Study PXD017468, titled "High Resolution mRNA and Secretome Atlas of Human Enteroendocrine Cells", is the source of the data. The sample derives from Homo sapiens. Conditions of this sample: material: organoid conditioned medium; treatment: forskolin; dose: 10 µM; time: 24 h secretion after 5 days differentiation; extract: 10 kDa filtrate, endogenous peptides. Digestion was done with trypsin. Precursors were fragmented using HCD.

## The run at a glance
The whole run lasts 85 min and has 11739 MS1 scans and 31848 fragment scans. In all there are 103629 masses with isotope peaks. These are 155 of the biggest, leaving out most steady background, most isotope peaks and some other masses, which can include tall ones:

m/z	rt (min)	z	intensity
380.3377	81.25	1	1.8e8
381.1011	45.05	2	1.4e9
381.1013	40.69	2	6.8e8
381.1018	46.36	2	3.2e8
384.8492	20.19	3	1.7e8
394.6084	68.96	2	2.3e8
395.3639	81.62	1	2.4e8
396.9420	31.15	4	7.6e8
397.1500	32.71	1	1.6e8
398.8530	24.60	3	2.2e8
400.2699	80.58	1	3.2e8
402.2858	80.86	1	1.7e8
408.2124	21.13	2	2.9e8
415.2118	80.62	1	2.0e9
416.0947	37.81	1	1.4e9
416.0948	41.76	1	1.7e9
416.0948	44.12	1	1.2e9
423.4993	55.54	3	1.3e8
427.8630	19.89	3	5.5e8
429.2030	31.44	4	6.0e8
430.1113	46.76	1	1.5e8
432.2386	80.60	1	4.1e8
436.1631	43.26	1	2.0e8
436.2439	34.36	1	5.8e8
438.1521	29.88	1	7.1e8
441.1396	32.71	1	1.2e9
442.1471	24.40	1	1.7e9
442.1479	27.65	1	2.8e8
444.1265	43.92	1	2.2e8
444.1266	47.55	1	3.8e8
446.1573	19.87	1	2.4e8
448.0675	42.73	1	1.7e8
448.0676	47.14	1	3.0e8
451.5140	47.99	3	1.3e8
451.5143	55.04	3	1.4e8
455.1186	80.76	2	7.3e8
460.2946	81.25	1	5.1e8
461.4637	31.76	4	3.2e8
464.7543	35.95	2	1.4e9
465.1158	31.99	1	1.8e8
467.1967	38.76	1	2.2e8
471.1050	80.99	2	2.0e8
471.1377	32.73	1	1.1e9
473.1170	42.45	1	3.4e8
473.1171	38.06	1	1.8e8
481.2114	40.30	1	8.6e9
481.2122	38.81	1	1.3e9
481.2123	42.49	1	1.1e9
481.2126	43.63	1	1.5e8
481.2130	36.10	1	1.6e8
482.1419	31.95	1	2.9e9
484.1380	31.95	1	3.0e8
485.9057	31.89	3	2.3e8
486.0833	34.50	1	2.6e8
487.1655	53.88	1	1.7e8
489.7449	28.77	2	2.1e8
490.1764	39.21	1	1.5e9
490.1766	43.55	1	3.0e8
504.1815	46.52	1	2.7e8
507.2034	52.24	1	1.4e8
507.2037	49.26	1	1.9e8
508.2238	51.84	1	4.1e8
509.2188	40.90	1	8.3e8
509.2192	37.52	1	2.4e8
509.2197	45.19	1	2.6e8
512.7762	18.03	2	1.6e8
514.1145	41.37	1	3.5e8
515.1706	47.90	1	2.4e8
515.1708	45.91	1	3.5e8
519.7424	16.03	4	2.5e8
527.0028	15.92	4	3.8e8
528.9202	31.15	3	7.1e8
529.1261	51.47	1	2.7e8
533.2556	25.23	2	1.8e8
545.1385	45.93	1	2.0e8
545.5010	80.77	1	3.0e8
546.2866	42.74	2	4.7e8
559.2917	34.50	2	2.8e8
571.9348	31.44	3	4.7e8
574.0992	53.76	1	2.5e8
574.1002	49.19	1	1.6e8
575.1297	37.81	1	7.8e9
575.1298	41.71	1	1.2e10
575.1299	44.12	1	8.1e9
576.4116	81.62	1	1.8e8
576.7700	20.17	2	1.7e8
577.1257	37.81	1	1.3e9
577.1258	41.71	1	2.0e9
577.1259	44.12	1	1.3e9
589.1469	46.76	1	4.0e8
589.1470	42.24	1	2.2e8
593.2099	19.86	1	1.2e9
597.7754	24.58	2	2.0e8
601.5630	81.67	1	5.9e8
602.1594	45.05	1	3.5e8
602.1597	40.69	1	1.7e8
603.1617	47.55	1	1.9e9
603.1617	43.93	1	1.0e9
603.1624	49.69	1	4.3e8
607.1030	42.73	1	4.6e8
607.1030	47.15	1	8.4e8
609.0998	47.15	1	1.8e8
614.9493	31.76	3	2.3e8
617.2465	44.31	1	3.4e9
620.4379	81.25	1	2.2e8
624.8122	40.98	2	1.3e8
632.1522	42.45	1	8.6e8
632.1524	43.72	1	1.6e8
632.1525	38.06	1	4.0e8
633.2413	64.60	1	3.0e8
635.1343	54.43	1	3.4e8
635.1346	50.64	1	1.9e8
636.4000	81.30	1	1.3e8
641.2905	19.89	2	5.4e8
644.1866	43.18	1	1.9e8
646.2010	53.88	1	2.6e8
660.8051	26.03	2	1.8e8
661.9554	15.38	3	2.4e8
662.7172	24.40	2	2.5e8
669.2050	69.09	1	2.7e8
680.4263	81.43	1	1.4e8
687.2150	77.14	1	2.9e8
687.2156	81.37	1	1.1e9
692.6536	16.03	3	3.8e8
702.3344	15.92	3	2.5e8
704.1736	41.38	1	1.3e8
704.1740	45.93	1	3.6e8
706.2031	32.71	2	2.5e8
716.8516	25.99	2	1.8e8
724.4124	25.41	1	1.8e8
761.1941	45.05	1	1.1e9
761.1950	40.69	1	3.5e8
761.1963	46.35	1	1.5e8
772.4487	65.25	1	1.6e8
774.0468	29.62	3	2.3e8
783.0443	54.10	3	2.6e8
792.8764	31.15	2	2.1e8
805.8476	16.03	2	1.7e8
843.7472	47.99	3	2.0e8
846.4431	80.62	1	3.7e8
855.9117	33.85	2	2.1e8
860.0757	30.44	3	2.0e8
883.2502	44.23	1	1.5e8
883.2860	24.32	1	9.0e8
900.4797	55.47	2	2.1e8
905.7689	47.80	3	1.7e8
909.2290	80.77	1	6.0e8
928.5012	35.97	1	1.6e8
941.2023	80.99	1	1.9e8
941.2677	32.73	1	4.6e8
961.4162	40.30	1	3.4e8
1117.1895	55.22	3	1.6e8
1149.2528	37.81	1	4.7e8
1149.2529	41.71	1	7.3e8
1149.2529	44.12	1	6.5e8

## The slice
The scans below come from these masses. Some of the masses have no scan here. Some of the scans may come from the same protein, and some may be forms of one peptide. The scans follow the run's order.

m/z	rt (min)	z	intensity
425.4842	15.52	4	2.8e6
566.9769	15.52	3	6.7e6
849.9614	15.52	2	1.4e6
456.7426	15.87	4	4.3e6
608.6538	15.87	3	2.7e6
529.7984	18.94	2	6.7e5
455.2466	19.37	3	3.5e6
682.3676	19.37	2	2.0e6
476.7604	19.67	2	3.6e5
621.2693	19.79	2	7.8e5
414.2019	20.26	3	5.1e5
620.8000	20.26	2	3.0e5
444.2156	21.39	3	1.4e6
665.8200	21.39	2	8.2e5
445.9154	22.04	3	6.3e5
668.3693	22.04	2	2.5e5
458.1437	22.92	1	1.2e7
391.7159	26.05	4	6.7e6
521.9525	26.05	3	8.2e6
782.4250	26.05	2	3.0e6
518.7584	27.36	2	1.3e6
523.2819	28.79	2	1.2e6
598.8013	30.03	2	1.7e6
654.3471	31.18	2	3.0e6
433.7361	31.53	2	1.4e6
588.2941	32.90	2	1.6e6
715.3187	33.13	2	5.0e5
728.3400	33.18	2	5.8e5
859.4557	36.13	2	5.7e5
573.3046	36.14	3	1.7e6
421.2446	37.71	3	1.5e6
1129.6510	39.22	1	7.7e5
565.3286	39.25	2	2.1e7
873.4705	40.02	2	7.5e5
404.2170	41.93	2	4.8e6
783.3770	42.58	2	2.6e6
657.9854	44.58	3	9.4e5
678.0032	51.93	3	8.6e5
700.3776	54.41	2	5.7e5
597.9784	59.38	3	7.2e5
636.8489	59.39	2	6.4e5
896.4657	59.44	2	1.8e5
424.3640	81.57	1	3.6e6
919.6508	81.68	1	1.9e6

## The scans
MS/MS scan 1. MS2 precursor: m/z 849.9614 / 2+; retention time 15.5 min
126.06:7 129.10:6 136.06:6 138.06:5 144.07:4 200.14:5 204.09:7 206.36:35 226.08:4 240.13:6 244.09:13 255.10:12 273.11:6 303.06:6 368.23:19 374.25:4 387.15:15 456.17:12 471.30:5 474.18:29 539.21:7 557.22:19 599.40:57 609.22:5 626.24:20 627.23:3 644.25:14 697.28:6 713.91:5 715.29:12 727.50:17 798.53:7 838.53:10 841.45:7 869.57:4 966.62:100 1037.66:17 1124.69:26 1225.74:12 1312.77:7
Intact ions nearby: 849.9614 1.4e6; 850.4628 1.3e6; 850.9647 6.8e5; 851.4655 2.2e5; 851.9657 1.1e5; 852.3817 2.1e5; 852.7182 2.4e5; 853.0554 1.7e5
Marked peaks: y(1)-H2O (129.10), b(1) (144.07), y(2)-H2O (200.14), int(EN-H2O) (226.08), int(APA) (240.13), int(EN) (244.09), b(2)-H2O (255.10), b(2) (273.11), int(PAAK) (368.23), y(3) (374.25), b(3) (387.15), b(4)-H2O (456.17), b(4) (474.18), b(5)-H2O (557.22), y(5) (599.40), b(6)-H2O (644.25), y(14)++ (713.91), b(7)-H2O (715.29), y(6) (727.50), y(7) (798.53), prec-NH3++ (841.45), y(8) (869.57), y(9) (966.62), y(10) (1037.66), y(11) (1124.69), y(12) (1225.74), y(13) (1312.77)
Putative IDs: {"(ac)-TENSTSAPAAKPKRAK": "99%"}
Source protein: Histone H1.0 (H1-0, P07305)

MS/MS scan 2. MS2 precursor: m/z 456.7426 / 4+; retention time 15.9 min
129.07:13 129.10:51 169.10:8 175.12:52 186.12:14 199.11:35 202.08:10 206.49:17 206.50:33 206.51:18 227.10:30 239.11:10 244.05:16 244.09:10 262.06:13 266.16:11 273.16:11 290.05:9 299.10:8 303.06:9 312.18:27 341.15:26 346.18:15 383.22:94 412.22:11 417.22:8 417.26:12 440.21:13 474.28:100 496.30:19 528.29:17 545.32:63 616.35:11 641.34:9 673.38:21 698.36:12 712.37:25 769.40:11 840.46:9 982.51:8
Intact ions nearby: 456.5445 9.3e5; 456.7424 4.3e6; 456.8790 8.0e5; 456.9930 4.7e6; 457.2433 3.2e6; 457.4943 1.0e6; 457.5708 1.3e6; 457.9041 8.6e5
Marked peaks: y(1)-H2O (129.10), y(2)-H2O (186.12), a(2) (199.11), b(2) (227.10), y(6)++ (273.16), b(3) (341.15), a(4) (412.22), b(8)-H2O++ (417.22), y(4) (417.26), b(4) (440.21), y(5) (474.28), y(6)-NH3 (528.29), y(6) (545.32), y(7) (616.35), y(8) (673.38)
Putative IDs: {"PENVAPRSGATAGAAGGRGK": "90%"}
Source protein: T-complex protein 1 subunit delta (CCT4, P50991)

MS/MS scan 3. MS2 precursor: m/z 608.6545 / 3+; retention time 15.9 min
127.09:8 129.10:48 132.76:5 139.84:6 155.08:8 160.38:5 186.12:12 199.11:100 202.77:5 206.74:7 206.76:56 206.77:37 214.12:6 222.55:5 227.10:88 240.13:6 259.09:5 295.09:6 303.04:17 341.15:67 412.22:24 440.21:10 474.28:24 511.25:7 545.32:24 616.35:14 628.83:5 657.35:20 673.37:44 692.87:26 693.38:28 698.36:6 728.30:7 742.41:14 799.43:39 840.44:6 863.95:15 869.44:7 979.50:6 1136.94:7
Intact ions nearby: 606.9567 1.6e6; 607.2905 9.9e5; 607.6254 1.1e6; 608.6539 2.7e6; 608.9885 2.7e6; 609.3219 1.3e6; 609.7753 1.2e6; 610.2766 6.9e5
Same neutral mass as scan 2, in a different charge state and at about the same time. Recurring here: that scan's b(2), b(3), b(4), y(5), y(6), y(7) and y(8).
Marked peaks: y(1)-H2O (129.10), y(2)-H2O (186.12), a(2) (199.11), int(NV) (214.12), b(2) (227.10), b(3) (341.15), a(4) (412.22), b(4) (440.21), y(5) (474.28), b(5) (511.25), y(6) (545.32), y(7) (616.35), y(15)++ (657.35), y(8) (673.37), y(16)++ (692.87), y(16)++ iso1 (693.38), y(17)++ (742.41), y(18)++ (799.43), y(19)++ (863.95), b(10) (979.50)
Putative IDs: {"PENVAPRSGATAGAAGGRGK": "99%"}
Source protein: T-complex protein 1 subunit delta (CCT4, P50991)

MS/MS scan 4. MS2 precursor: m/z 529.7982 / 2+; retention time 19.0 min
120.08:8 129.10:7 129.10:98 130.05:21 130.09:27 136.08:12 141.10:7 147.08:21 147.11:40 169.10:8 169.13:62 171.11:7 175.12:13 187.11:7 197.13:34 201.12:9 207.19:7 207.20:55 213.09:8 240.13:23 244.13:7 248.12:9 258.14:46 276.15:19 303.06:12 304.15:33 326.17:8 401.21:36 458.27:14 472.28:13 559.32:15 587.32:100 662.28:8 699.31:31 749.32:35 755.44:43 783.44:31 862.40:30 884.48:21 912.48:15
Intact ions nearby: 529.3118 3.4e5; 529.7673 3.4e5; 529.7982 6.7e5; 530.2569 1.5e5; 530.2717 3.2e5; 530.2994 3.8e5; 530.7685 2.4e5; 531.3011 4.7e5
Marked peaks: y(1)-H2O (129.10), y(1)-NH3 (130.09), y(1) (147.11), y(2)-H2O (258.14), y(2) (276.15), int(EPV) (326.17), b(4) (458.27), y(4) (472.28), a(5) (559.32), b(5) (587.32), a(7) (755.44), b(7) (783.44), a(8) (884.48), b(8) (912.48)
Putative IDs: {"RSTLEPVEK": "99%"}
Source protein: Heat shock 70 kDa protein 1A (HSPA1A, P0DMV8) (or a close relative)

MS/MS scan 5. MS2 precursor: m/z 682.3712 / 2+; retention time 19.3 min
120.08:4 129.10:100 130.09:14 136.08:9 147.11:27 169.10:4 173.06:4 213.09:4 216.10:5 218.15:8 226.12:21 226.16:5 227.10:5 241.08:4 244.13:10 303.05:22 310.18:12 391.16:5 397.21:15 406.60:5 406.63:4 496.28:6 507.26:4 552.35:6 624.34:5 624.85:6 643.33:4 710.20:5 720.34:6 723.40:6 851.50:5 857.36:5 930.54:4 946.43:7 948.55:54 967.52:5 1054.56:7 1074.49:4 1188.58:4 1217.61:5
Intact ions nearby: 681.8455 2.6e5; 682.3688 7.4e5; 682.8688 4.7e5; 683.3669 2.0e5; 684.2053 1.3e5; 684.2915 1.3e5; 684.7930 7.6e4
Marked peaks: y(1)-H2O (129.10), y(1)-NH3 (130.09), imm. Y (136.08), y(1) (147.11), b(2) (173.06), int(KP) (226.16), int(DK) (244.13), y(2) (310.18), y(3) (397.21), y(4) (496.28), int(PKVQV) (552.35), y(5) (624.34), y(11)++ (624.85), y(6) (723.40), y(7) (851.50), y(8)-H2O (930.54), y(8) (948.55), b(9) (967.52), b(10) (1054.56), b(11) (1217.61)
Putative IDs: {"DGDKPKVQVSYK": "90%"}
Source protein: Heat shock 70 kDa protein 1A (HSPA1A, P0DMV8)

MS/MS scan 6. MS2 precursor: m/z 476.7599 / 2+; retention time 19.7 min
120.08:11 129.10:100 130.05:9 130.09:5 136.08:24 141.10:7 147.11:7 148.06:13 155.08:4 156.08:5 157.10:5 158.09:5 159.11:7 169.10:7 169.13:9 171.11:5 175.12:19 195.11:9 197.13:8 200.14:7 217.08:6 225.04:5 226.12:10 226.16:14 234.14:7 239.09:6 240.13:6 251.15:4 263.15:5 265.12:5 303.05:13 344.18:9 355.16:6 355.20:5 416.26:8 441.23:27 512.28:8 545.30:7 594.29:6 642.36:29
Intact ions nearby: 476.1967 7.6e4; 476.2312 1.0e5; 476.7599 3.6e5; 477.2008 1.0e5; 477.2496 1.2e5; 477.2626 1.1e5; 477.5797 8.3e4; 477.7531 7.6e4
Marked peaks: y(1)-H2O (130.05), y(1) (148.06), b(2) (200.14), y(3) (344.18), y(4) (441.23), b(5) (512.28)
Putative IDs: {"AKSPQPPVE": "98%"}
Source protein: Heterogeneous nuclear ribonucleoprotein U (HNRNPU, Q00839)

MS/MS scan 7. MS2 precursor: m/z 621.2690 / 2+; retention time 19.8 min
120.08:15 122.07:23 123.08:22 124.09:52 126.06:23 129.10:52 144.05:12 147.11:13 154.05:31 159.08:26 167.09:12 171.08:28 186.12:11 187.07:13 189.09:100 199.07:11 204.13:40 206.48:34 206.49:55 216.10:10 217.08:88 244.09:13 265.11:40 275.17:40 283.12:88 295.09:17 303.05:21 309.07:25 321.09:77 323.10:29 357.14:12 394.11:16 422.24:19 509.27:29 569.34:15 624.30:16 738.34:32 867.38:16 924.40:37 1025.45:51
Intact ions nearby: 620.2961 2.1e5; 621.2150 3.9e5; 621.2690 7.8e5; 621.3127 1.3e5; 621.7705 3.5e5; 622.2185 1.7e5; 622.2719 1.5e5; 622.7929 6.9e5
Marked peaks: imm. F (120.08), y(1)-H2O (129.10), y(1) (147.11), int(TG) (159.08), y(2)-H2O (186.12), int(GE) (187.07), a(2) (189.09), b(2)-H2O (199.07), y(2) (204.13), int(EN-CO) (216.10), b(2) (217.08), int(EN) (244.09), y(3) (275.17), b(4)-H2O (357.14), y(4) (422.24), y(5) (509.27), y(6) (624.30), y(7) (738.34), y(8) (867.38), y(9) (924.40), y(10) (1025.45)
Putative IDs: {"SETGENDSFAGK": "99%"}
Source protein: WD repeat-containing protein 1 (WDR1, O75083)

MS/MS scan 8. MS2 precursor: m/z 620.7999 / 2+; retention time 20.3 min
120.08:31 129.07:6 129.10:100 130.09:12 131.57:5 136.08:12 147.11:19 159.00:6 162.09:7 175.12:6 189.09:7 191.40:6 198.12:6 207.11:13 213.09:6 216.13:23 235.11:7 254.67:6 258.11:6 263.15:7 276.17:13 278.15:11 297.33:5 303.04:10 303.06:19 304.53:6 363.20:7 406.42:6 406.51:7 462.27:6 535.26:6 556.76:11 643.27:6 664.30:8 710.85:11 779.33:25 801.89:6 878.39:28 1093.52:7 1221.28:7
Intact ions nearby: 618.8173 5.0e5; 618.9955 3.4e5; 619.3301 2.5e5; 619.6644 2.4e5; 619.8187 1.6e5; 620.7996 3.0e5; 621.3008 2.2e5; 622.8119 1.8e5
Marked peaks: imm. F (120.08), y(1)-H2O (129.10), y(1)-NH3 (130.09), y(1) (147.11), a(2) (207.11), b(2) (235.11), y(2) (278.15), b(3) (363.20), b(4) (462.27), y(4) (535.26), y(5) (664.30), y(6) (779.33), y(7) (878.39), y(9) (1093.52)
Putative IDs: {"FSKVDEEQMK": "99%"}
Source protein: X-ray repair cross-complementing protein 5 (XRCC5, P13010)

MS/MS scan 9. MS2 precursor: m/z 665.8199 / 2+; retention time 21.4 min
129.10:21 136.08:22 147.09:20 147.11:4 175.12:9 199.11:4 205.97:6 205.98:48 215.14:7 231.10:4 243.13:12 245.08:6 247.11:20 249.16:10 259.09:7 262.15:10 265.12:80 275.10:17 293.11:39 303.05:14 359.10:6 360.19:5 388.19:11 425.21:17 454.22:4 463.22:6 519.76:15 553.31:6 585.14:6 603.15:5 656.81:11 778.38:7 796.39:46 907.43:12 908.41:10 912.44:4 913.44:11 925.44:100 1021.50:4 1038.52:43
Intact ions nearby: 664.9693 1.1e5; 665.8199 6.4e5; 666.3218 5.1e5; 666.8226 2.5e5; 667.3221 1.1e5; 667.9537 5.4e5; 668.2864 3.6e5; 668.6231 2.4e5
Marked peaks: imm. Y (136.08), y(1) (175.12), int(IE-CO) (215.14), int(EE-CO) (231.10), int(IE) (243.13), int(EE) (259.09), y(2) (262.15), a(2) (265.12), b(2)-H2O (275.10), b(2) (293.11), b(3)-H2O (388.19), y(3) (425.21), y(7)-H2O++ (454.22), y(7)++ (463.22), y(8)++ (519.76), y(4) (553.31), prec-H2O++ (656.81), y(6)-H2O (778.38), y(6) (796.39), y(7)-H2O (907.43), y(7)-NH3 (908.41), y(7) (925.44), y(8)-NH3 (1021.50), y(8) (1038.52)
Putative IDs: {"EYIEENKYSR": "99%"}
Source protein: Heterogeneous nuclear ribonucleoprotein U (HNRNPU, Q00839)

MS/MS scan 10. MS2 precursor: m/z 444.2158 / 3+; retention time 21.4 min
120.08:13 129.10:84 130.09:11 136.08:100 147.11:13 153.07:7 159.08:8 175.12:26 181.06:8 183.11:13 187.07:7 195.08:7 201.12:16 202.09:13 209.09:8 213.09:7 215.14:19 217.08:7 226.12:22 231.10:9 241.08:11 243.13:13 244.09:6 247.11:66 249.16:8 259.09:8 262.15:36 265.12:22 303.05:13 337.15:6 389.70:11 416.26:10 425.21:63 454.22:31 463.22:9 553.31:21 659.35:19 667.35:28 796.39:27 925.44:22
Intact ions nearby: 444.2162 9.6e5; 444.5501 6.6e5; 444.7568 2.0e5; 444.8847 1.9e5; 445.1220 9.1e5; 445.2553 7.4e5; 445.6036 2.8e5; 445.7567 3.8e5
Same neutral mass as scan 9, at another charge and at about the same time. Shared peaks include that scan's y(1), y(2), y(3), y(4), y(6), y(7) and y(7)++.
Marked peaks: imm. Y (136.08), y(1) (175.12), int(IE-CO) (215.14), int(EE-CO) (231.10), int(EE-H2O) (241.08), int(IE) (243.13), int(EN) (244.09), int(EE) (259.09), y(2) (262.15), a(2) (265.12), y(6)-H2O++ (389.70), y(3) (425.21), y(7)-H2O++ (454.22), y(7)++ (463.22), y(4) (553.31), y(5) (667.35), y(6) (796.39), y(7) (925.44)
Putative IDs: {"EYIEENKYSR": "99%"}
Source protein: Heterogeneous nuclear ribonucleoprotein U (HNRNPU, Q00839)

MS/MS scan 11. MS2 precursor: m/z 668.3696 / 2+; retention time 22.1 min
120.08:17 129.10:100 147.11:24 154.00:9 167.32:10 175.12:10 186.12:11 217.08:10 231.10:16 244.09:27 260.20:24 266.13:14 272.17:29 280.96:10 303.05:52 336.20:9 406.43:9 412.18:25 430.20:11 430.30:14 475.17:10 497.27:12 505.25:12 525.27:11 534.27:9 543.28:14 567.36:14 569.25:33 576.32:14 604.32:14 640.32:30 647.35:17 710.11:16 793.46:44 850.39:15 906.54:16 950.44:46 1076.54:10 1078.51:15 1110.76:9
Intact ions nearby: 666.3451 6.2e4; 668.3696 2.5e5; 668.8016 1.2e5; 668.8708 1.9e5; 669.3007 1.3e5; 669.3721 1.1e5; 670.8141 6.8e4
Marked peaks: y(1)-H2O (129.10), y(1) (147.11), y(2) (260.20), b(4)-H2O (412.18), b(4) (430.20), y(4) (430.30), b(5)-H2O (525.27), int(PEHAV) (534.27), b(5) (543.28), y(5) (567.36), b(6) (640.32), int(PEHAVL) (647.35), y(7) (793.46), y(8) (906.54), b(10) (1076.54)
Putative IDs: {"EGKDLPEHAVLK": "99%"}
Source protein: Heterogeneous nuclear ribonucleoprotein U (HNRNPU, Q00839)

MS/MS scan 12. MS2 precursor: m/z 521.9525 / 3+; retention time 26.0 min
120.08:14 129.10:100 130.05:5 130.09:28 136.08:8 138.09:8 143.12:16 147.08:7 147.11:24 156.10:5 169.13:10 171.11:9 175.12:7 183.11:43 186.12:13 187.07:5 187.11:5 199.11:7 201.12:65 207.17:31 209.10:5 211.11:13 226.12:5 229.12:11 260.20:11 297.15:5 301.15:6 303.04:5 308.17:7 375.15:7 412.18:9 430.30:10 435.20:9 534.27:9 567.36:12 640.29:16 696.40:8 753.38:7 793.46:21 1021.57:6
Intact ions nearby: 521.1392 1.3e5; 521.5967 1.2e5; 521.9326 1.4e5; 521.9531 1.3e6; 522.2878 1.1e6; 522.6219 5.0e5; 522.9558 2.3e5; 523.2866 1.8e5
Relative to scan 11, the neutral mass is about 228.11 Da heavier. Recurring here: that scan's y(1), y(2), y(4), y(5) and y(7).
Marked peaks: y(1)-H2O (129.10), y(1)-NH3 (130.09), y(1) (147.11), a(2) (201.12), b(2)-H2O (211.11), b(2) (229.12), y(2) (260.20), int(GKD) (301.15), int(HAV) (308.17), y(4) (430.30), int(PEHA) (435.20), int(PEHAV) (534.27), y(5) (567.36), b(6)-H2O (640.29), y(6) (696.40), b(7)-H2O (753.38), y(7) (793.46), y(9) (1021.57)
Putative IDs: {"EVEGKDLPEHAVLK": "99%"}
Source protein: Heterogeneous nuclear ribonucleoprotein U (HNRNPU, Q00839)

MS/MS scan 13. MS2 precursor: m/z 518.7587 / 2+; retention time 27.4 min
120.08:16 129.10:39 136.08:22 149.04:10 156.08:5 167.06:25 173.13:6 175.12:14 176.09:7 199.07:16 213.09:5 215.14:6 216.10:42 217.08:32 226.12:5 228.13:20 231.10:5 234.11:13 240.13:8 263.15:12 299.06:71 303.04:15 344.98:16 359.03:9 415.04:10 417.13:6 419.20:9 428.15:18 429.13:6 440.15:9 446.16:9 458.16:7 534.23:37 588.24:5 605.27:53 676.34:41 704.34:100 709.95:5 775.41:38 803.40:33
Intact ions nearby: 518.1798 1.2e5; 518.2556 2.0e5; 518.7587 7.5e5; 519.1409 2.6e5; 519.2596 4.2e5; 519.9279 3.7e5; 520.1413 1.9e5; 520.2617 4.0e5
Marked peaks: imm. F (120.08), y(2)-H2O (216.10), y(2)-NH3 (217.08), int(VQ) (228.13), y(2) (234.11), b(3) (419.20), b(4) (534.23), b(5)-NH3 (588.24), b(5) (605.27), a(6) (676.34), b(6) (704.34), a(7) (775.41), b(7) (803.40)
Putative IDs: {"RFDDAVVQS": "99%"}
Source protein: Heat shock cognate 71 kDa protein (HSPA8, P11142)

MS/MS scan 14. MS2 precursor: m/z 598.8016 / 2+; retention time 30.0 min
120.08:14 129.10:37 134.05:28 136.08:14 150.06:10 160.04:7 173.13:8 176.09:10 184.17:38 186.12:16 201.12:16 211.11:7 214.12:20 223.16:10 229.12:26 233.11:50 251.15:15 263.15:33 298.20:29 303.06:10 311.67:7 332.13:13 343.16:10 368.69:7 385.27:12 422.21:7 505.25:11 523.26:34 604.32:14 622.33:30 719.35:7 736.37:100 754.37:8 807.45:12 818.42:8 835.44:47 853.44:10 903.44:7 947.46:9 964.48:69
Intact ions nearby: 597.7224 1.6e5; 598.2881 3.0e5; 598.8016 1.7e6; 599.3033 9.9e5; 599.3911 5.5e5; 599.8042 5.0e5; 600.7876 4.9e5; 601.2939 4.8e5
Marked peaks: y(1) (134.05), int(TV-CO) (173.13), int(VN-CO) (186.12), int(TV) (201.12), int(VE-H2O) (211.11), int(VN) (214.12), a(2) (223.16), int(VE) (229.12), y(2) (233.11), b(2) (251.15), b(6)++ (311.67), int(NVE) (343.16), b(7)++ (368.69), b(4) (422.21), b(5)-H2O (505.25), b(5) (523.26), b(6)-H2O (604.32), b(6) (622.33), b(7)-NH3 (719.35), b(7) (736.37), a(8) (807.45), b(8)-NH3 (818.42), b(8) (835.44), b(9)-NH3 (947.46), b(9) (964.48)
Putative IDs: {"HLGNTVNVEVD": "99%"}
Source protein: Keratin, type I cytoskeletal 20 (KRT20, P35900) (or a close relative)

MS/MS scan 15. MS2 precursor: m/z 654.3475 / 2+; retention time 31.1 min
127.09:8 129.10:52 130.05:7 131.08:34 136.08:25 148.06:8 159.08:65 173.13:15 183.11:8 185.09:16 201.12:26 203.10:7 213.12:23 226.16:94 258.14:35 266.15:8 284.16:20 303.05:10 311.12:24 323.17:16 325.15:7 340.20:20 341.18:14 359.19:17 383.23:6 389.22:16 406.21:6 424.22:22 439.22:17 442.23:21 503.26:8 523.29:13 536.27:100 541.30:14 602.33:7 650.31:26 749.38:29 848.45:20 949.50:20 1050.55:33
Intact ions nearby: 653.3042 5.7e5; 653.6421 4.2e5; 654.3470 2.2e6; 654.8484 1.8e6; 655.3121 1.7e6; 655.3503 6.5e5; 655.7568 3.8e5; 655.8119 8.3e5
Marked peaks: y(1)-H2O (130.05), a(2) (131.08), imm. Y (136.08), y(1) (148.06), b(2) (159.08), int(VT-CO) (173.13), int(VT-H2O) (183.11), int(TT-H2O) (185.09), int(VT) (201.12), int(TT) (203.10), int(PK) (226.16), b(3) (258.14), y(2) (311.12), int(NPK) (340.20), b(4)-H2O (341.18), b(4) (359.19), int(PKY) (389.22), y(3) (439.22), b(5)-H2O (442.23), int(NPKY) (503.26), y(4) (536.27), b(6)-H2O (541.30), y(5) (650.31), y(6) (749.38), y(7) (848.45), y(8) (949.50), y(9) (1050.55)
Putative IDs: {"SAVTTVVNPKYE": "99%"}
Source protein: Integrin beta-1 (ITGB1, P05556)

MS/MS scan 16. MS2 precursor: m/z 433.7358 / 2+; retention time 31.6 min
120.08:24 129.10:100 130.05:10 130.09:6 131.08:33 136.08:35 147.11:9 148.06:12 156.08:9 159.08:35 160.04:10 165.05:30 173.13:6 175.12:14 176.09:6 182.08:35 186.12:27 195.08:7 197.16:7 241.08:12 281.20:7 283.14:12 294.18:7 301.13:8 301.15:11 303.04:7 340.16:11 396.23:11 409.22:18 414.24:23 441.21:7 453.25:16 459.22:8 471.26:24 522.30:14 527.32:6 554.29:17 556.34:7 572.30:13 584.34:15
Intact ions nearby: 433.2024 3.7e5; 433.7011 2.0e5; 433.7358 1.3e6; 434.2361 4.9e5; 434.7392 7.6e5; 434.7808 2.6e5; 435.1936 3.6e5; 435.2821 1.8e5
Marked peaks: a(2) (131.08), imm. Y (136.08), b(2) (159.08), y(1) (182.08), int(DGK) (301.15), int(DGKI) (414.24), b(5)-H2O (441.21), b(5) (459.22), b(6)-H2O (554.29), b(6) (572.30)
Putative IDs: {"TGDGKILY": "95%"}
Source protein: Myosin light polypeptide 6 (MYL6, P60660)

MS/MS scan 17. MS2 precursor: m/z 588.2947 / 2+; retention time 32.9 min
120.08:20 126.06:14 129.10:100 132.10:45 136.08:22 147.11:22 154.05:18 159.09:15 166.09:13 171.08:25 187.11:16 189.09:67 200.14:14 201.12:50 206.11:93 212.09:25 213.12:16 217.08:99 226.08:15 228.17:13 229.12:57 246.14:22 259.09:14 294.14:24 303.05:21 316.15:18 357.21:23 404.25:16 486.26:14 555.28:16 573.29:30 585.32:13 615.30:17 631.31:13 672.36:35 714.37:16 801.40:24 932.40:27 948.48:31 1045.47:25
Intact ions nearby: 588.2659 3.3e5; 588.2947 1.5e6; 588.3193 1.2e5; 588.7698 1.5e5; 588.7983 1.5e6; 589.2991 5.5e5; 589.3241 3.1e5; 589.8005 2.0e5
Marked peaks: y(1) (132.10), a(2) (189.09), b(2) (217.08), y(2)-NH3 (229.12), y(2) (246.14), b(3) (316.15), int(EVK) (357.21), int(EVKE) (486.26), b(5)-H2O (555.28), b(5) (573.29), b(6) (672.36), b(7) (801.40)
Putative IDs: {"SEVKEVEENI": "99%"}
Source protein: Keratin, type I cytoskeletal 20 (KRT20, P35900) (or a close relative)

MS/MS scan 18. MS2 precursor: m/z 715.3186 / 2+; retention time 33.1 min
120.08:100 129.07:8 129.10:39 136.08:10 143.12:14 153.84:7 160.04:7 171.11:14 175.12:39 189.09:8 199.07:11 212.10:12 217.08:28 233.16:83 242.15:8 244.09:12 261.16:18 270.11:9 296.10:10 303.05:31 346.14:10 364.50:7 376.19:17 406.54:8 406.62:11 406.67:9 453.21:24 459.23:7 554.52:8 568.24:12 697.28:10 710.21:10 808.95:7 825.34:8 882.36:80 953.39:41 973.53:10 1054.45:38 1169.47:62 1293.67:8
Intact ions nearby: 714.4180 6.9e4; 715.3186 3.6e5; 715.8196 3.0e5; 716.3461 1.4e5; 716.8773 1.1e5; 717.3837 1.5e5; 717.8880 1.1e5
Marked peaks: imm. F (120.08), int(AG) (129.07), imm. Y (136.08), y(1) (175.12), int(DT-CO) (189.09), int(DT-H2O) (199.07), int(DT) (217.08), a(2) (233.16), b(2) (261.16), b(3) (376.19), y(3) (453.21), b(4)-H2O (459.23), y(4) (568.24), y(5) (697.28), y(6) (825.34), y(7) (882.36), y(8) (953.39), y(9) (1054.45), y(10) (1169.47)
Putative IDs: {"LFDTAGQEDYDR": "99%"}
Source protein: Cell division control protein 42 homolog (CDC42, P60953)

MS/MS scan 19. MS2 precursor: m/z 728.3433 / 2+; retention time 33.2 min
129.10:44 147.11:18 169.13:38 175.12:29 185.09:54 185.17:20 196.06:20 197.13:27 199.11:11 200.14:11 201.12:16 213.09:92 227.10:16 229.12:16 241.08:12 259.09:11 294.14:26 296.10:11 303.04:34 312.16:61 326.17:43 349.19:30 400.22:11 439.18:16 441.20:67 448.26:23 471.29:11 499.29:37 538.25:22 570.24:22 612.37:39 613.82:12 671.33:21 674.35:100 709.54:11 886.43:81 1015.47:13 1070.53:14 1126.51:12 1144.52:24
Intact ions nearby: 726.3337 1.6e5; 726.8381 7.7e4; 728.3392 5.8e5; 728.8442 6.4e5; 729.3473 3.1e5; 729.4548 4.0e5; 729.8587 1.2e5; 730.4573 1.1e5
Marked peaks: y(1)-H2O (129.10), y(1) (147.11), int(PV-CO) (169.13), a(2) (185.09), int(PV) (197.13), int(EP-CO) (199.11), y(2)-H2O (200.14), y(2)-NH3 (201.12), b(2) (213.09), int(EP) (227.10), int(VE) (229.12), int(EE-H2O) (241.08), int(EE) (259.09), b(3)-H2O (294.14), b(3) (312.16), int(PVE) (326.17), y(3) (349.19), int(EPDP) (439.18), b(4) (441.20), y(4) (448.26), int(PDPEV) (538.25), b(5) (570.24), y(6) (674.35), y(8) (886.43), y(9) (1015.47), y(10)-H2O (1126.51), y(10) (1144.52)
Putative IDs: {"DPVEEPDPEVMAK": "99%"}
Source protein: Heterogeneous nuclear ribonucleoprotein R (HNRNPR, O43390)

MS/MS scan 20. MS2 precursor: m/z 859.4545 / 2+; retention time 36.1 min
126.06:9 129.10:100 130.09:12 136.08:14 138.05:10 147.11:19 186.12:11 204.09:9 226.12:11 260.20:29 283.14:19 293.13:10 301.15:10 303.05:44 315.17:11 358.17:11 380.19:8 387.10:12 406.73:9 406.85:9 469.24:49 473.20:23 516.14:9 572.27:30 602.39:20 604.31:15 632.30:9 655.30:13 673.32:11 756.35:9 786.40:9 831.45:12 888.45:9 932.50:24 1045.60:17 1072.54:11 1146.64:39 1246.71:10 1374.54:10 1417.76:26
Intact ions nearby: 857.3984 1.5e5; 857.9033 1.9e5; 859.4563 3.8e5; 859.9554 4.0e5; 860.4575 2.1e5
Marked peaks: y(1)-H2O (129.10), y(1)-NH3 (130.09), y(1) (147.11), int(GK) (186.12), y(2) (260.20), b(3)-H2O (283.14), b(3) (301.15), b(4) (358.17), b(5) (473.20), b(6) (572.27), y(6) (602.39), b(7)-H2O (655.30), b(7) (673.32), b(8) (786.40), y(8) (831.45), y(9) (932.50), y(10) (1045.60), y(11) (1146.64), y(14) (1417.76)
Putative IDs: {"DGKGDVTITNDGATILK": "99%"}
Source protein: T-complex protein 1 subunit delta (CCT4, P50991)

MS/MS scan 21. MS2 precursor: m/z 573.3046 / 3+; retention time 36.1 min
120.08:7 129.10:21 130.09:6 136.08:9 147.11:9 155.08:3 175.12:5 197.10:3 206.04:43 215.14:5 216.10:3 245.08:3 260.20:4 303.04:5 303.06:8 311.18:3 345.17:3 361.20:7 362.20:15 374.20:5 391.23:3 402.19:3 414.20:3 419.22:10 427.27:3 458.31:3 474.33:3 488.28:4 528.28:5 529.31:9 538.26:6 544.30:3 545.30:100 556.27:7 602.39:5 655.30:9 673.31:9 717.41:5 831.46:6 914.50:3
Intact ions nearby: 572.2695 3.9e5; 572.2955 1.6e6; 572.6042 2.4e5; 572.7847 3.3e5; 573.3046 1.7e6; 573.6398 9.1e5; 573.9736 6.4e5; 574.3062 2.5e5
Same neutral mass as scan 20, in a different charge state and at about the same time. Shared peaks include that scan's b(7), y(1), y(2), y(6) and y(8).
Marked peaks: y(1)-H2O (129.10), y(1)-NH3 (130.09), y(1) (147.11), y(2) (260.20), y(4) (474.33), y(6) (602.39), b(7)-H2O (655.30), b(7) (673.31), y(7) (717.41), y(8) (831.46), y(9)-H2O (914.50)
Putative IDs: {"DGKGDVTITNDGATILK": "90%"}
Source protein: T-complex protein 1 subunit delta (CCT4, P50991)

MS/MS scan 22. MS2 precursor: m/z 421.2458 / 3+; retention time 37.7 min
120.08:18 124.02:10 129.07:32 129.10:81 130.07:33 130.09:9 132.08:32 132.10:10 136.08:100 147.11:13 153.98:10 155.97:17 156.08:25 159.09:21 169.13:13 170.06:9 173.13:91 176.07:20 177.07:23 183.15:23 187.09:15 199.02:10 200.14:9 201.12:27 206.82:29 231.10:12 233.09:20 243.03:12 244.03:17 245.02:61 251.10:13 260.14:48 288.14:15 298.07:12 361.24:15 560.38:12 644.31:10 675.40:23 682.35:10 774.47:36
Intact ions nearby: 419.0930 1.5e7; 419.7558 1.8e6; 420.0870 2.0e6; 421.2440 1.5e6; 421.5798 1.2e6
Marked peaks: y(1)-H2O (129.10), y(1)-NH3 (130.09), y(1) (147.11), imm. W (159.09), a(2) (260.14), b(2) (288.14), y(3) (361.24), y(5) (560.38), y(6) (675.40), y(7) (774.47)
Putative IDs: {"TWTVVDAKTLK": "99%"}
Source protein: X-ray repair cross-complementing protein 5 (XRCC5, P13010)

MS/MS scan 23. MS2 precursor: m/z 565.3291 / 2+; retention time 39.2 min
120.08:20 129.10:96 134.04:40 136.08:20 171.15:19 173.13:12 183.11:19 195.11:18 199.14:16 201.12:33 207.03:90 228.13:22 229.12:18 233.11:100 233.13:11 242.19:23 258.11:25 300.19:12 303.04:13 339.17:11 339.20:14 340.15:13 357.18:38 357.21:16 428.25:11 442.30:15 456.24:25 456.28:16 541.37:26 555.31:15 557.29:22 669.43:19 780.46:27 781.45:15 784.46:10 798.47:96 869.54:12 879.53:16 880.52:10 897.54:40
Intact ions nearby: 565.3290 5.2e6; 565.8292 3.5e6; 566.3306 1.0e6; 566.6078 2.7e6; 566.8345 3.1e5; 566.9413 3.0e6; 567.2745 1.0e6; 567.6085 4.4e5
Marked peaks: y(1) (134.04), y(2) (233.11), b(2) (242.19), int(TVV) (300.19), int(VQE-H2O) (339.17), int(VQE) (357.18), int(TVVQ) (428.25), b(4) (442.30), int(VVQE) (456.24), b(5) (541.37), b(6) (669.43), b(7)-H2O (780.46), b(7)-NH3 (781.45), b(7) (798.47), a(8) (869.54), b(8)-H2O (879.53), b(8)-NH3 (880.52), b(8) (897.54)
Putative IDs: {"IKTVVQEVVD": "98%"}
Source protein: Keratin, type I cytoskeletal 20 (KRT20, P35900) (or a close relative)

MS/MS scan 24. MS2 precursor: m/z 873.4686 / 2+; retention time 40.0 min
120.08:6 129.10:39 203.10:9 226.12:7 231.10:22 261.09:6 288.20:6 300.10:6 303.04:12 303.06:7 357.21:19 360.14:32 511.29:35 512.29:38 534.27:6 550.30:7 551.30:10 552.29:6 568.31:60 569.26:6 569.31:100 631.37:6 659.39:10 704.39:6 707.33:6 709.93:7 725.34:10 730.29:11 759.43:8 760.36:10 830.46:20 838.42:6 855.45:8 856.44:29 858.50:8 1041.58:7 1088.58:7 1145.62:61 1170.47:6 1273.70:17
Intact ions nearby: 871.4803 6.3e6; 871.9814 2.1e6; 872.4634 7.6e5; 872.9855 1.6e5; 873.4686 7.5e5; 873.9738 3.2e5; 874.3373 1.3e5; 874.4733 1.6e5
Marked peaks: a(2) (203.10), b(2) (231.10), y(2) (288.20), b(3) (360.14), y(5) (631.37), y(6) (759.43), y(7) (858.50), y(9) (1088.58), y(10) (1145.62), y(11) (1273.70)
Putative IDs: {"TEELKGTEVQLTELR": "99%"}
Source protein: Keratin, type I cytoskeletal 20 (KRT20, P35900) (or a close relative)

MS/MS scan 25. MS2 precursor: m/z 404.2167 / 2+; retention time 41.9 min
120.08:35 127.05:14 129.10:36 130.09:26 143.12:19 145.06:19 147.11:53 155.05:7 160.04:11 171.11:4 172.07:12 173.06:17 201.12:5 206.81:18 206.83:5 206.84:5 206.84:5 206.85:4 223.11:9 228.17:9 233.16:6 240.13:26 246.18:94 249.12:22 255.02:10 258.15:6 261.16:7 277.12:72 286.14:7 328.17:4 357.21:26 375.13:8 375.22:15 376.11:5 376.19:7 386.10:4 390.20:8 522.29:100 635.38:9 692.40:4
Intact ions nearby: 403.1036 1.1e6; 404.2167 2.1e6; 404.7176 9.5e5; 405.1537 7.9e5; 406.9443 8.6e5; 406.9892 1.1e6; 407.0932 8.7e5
Marked peaks: imm. F (120.08), y(1)-H2O (129.10), y(1)-NH3 (130.09), int(GI-CO) (143.12), a(2) (145.06), y(1) (147.11), b(2)-H2O (155.05), int(GI) (171.11), b(2) (173.06), y(2)-H2O (228.17), int(IF-CO) (233.16), y(2) (246.18), int(FE-CO) (249.12), a(3) (258.15), int(IF) (261.16), int(FE) (277.12), b(3) (286.14), y(3)-H2O (357.21), y(3) (375.22), int(FEV) (376.19), int(IFE) (390.20), y(4) (522.29), y(5) (635.38), y(6) (692.40)
Putative IDs: {"DGIFEVK": "99%"}
Source protein: Heat shock cognate 71 kDa protein (HSPA8, P11142) (or a close relative)

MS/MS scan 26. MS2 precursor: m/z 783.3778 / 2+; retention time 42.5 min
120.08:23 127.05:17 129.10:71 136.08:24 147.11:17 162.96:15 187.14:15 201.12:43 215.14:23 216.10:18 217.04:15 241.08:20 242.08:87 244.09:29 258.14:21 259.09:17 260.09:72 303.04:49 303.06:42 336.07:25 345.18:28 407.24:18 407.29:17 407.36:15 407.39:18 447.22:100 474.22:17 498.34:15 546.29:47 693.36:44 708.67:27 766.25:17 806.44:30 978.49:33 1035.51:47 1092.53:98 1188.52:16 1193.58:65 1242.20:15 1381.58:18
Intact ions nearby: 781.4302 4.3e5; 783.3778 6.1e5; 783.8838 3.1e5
Marked peaks: imm. F (120.08), b(2)-H2O (127.05), y(1)-H2O (129.10), y(1) (147.11), int(LT-CO) (187.14), int(LT) (215.14), int(TGG) (216.10), b(3)-H2O (242.08), int(NE) (244.09), y(2)-H2O (258.14), b(3) (260.09), y(4) (447.22), b(5) (474.22), y(5) (546.29), y(6) (693.36), y(7) (806.44), y(9) (978.49), y(10) (1035.51), y(11) (1092.53), y(12) (1193.58)
Putative IDs: {"GSDLTGGGDLFVGNEK": "99%"}
Source protein: Keratin, type I cytoskeletal 20 (KRT20, P35900) (or a close relative)

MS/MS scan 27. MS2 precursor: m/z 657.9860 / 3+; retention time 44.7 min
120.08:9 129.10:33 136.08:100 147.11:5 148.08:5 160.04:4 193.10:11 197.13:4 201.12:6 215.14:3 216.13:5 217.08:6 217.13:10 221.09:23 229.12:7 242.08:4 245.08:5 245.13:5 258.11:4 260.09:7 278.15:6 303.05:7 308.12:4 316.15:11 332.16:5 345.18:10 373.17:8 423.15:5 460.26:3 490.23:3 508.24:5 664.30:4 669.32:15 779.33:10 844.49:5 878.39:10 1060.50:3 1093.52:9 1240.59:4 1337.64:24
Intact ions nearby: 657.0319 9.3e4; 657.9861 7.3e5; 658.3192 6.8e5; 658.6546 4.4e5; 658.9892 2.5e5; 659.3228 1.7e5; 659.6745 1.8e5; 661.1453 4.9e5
Compared with scan 8, the neutral mass is about 731.35 Da heavier. Shared peaks include scan 8's y(1), y(2), y(5), y(6), y(7) and y(9).
Marked peaks: imm. F (120.08), y(1)-H2O (129.10), imm. Y (136.08), y(1) (147.11), a(2) (193.10), int(VP) (197.13), int(DI-CO) (201.12), int(SK) (216.13), int(DE-CO) (217.08), int(PF-CO) (217.13), b(2) (221.09), int(DI) (229.12), int(GSD-H2O) (242.08), int(DE) (245.08), int(PF) (245.13), int(EQ) (258.11), int(GSD) (260.09), y(2) (278.15), b(3) (308.12), int(SDI) (316.15), int(PFS) (332.16), int(GSDI) (373.17), b(4) (423.15), int(PFSK) (460.26), y(5) (664.30), y(11)++ (669.32), y(6) (779.33), y(7) (878.39), y(9) (1093.52), y(10) (1240.59), y(11) (1337.64)
Putative IDs: {"YGSDIVPFSKVDEEQMK": "99%"}
Source protein: X-ray repair cross-complementing protein 5 (XRCC5, P13010)

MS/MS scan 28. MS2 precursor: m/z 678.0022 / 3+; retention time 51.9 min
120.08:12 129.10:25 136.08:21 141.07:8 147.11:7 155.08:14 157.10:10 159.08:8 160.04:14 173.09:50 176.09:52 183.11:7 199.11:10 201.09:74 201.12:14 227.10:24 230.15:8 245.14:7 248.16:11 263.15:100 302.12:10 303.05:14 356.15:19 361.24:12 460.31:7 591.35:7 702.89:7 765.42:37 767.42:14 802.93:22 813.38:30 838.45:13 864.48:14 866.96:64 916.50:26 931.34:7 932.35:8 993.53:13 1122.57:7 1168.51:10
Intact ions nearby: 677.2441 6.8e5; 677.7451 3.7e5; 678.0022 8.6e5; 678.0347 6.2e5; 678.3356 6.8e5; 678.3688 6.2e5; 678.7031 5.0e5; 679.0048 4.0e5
Marked peaks: imm. F (120.08), y(1)-H2O (129.10), imm. Y (136.08), y(1) (147.11), a(2) (159.08), y(2)-H2O (230.15), y(2) (248.16), int(PEE) (356.15), y(3) (361.24), y(4) (460.31), y(5) (591.35), y(7) (765.42), b(7) (813.38), y(8) (864.48), y(9) (993.53), y(10) (1122.57), b(10) (1168.51)
Putative IDs: {"GETKSFYPEEVSSMVLTK": "98%"}
Source protein: Heat shock cognate 71 kDa protein (HSPA8, P11142)

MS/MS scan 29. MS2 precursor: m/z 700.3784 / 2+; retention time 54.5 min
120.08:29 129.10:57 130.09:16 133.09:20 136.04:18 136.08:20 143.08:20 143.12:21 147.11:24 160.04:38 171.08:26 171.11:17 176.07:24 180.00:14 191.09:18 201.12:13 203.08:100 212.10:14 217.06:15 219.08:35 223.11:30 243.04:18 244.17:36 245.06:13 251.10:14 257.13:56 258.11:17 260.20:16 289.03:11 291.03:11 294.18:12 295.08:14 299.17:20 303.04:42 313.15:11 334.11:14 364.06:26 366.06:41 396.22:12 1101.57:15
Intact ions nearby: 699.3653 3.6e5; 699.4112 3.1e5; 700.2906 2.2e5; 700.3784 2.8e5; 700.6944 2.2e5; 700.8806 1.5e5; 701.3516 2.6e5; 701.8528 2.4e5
Marked peaks: y(1)-H2O (129.10), y(1)-NH3 (130.09), a(2) (143.12), y(1) (147.11), b(2) (171.11), y(2) (260.20), b(3) (299.17), y(10) (1101.57)
Putative IDs: {"GLQELQDVAADLK": "90%"}
Source protein: Protein Wnt-11 (WNT11, O96014)

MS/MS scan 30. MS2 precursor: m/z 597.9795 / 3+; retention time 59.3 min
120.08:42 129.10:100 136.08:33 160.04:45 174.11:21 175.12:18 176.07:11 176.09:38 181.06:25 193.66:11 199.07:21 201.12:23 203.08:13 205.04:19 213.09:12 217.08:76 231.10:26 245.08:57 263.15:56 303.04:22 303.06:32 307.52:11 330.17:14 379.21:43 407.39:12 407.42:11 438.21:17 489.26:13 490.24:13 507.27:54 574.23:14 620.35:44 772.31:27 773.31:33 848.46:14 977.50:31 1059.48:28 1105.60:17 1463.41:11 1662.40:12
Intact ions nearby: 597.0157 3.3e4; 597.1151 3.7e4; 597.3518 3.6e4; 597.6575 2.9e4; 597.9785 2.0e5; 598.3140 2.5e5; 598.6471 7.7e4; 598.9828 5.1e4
Marked peaks: imm. F (120.08), y(1) (175.12), int(ET-H2O) (213.09), a(2) (217.08), int(ET) (231.10), b(2) (245.08), int(TEV) (330.17), y(3) (379.21), y(8)++ (489.26), y(4)-NH3 (490.24), y(4) (507.27), b(5) (574.23), y(5) (620.35), y(7) (848.46), y(8) (977.50), b(9) (1059.48), y(9) (1105.60)
Putative IDs: {"DETEVLKEDIIQGFR": "99%"}
Source protein: X-ray repair cross-complementing protein 5 (XRCC5, P13010)

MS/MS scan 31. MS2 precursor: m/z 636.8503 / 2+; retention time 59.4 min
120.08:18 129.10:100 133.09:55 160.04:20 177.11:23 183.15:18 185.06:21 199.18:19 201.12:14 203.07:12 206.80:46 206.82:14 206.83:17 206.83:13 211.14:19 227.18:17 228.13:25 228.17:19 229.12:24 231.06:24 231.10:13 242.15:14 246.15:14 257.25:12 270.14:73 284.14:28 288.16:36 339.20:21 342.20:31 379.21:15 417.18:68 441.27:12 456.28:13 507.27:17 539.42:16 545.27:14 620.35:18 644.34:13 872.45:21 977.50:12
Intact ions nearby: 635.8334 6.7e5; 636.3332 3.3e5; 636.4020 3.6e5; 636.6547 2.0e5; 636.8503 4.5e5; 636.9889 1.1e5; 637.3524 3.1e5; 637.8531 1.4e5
Marked peaks: b(3)-H2O (270.14), b(3) (288.16), int(LLD) (342.20), y(3) (417.18), int(LLDV) (441.27), int(LDVK) (456.28), y(4) (545.27), y(5) (644.34), y(7) (872.45)
Putative IDs: {"SSILLDVKPWD": "99%"}
Source protein: Elongation factor 1-delta (EEF1D, P29692) (or a close relative)

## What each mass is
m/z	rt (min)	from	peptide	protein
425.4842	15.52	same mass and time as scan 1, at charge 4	(ac)-TENSTSAPAAKPKRAK	H1-0
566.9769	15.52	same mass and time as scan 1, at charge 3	(ac)-TENSTSAPAAKPKRAK	H1-0
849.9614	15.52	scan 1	(ac)-TENSTSAPAAKPKRAK	H1-0
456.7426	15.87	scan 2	PENVAPRSGATAGAAGGRGK	CCT4
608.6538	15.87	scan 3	PENVAPRSGATAGAAGGRGK	CCT4
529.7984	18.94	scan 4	RSTLEPVEK	HSPA1A (or a close relative)
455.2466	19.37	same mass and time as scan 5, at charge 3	DGDKPKVQVSYK	HSPA1A
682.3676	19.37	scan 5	DGDKPKVQVSYK	HSPA1A
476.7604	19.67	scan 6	AKSPQPPVE	HNRNPU
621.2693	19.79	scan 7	SETGENDSFAGK	WDR1
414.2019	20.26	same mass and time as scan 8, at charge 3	FSKVDEEQMK	XRCC5
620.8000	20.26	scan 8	FSKVDEEQMK	XRCC5
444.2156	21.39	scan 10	EYIEENKYSR	HNRNPU
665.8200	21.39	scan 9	EYIEENKYSR	HNRNPU
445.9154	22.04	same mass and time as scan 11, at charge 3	EGKDLPEHAVLK	HNRNPU
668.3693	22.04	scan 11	EGKDLPEHAVLK	HNRNPU
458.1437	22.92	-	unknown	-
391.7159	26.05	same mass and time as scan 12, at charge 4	EVEGKDLPEHAVLK	HNRNPU
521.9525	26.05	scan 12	EVEGKDLPEHAVLK	HNRNPU
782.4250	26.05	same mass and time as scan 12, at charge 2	EVEGKDLPEHAVLK	HNRNPU
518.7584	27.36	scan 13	RFDDAVVQS	HSPA8
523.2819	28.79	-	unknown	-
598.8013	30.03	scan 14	HLGNTVNVEVD	KRT20 (or a close relative)
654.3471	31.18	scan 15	SAVTTVVNPKYE	ITGB1
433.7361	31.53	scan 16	TGDGKILY	MYL6
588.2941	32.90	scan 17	SEVKEVEENI	KRT20 (or a close relative)
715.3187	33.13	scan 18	LFDTAGQEDYDR	CDC42
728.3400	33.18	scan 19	DPVEEPDPEVMAK	HNRNPR
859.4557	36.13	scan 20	DGKGDVTITNDGATILK	CCT4
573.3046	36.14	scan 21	DGKGDVTITNDGATILK	CCT4
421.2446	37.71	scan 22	TWTVVDAKTLK	XRCC5
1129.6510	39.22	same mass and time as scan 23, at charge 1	IKTVVQEVVD	KRT20 (or a close relative)
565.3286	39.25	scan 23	IKTVVQEVVD	KRT20 (or a close relative)
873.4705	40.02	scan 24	TEELKGTEVQLTELR	KRT20 (or a close relative)
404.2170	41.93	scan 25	DGIFEVK	HSPA8 (or a close relative)
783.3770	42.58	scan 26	GSDLTGGGDLFVGNEK	KRT20 (or a close relative)
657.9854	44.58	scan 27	YGSDIVPFSKVDEEQMK	XRCC5
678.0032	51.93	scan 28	GETKSFYPEEVSSMVLTK	HSPA8
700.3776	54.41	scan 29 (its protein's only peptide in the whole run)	GLQELQDVAADLK	WNT11 (rests on one peptide)
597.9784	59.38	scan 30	DETEVLKEDIIQGFR	XRCC5
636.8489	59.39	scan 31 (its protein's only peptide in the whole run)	SSILLDVKPWD	EEF1D (or a close relative) (rests on one peptide)
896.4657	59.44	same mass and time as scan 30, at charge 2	DETEVLKEDIIQGFR	XRCC5
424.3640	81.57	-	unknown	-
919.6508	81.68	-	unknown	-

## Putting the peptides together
- Scans 2, 3, 20 and 21: 2 peptides of T-complex protein 1 subunit delta (CCT4, P50991). These scans cover residues 2-21 and 63-79 of its 539 residues.
- Scans 4 and 5: 2 peptides of Heat shock 70 kDa protein 1A (HSPA1A, P0DMV8). These scans cover residues 97-108 and 311-319 of its 641 residues. 1 of the peptides could also come from a close relative.
- Scans 6, 9, 10, 11 and 12: 4 peptides of Heterogeneous nuclear ribonucleoprotein U (HNRNPU, Q00839). These scans cover residues 259-277 and 622-635 of its 825 residues.
- Scans 8, 22, 27 and 30: 4 peptides of X-ray repair cross-complementing protein 5 (XRCC5, P13010). These scans cover residues 275-285 and 301-332 of its 732 residues.
- Scans 13, 25 and 28: 3 peptides of Heat shock cognate 71 kDa protein (HSPA8, P11142). These scans cover residues 77-85, 109-126 and 214-220 of its 646 residues. 1 of the peptides could also come from a close relative.
- Scans 14, 17, 23, 24 and 26: 5 peptides of Keratin, type I cytoskeletal 20 (KRT20, P35900). These scans cover residues 56-71, 218-228, 276-290, 400-409 and 415-424 of its 424 residues.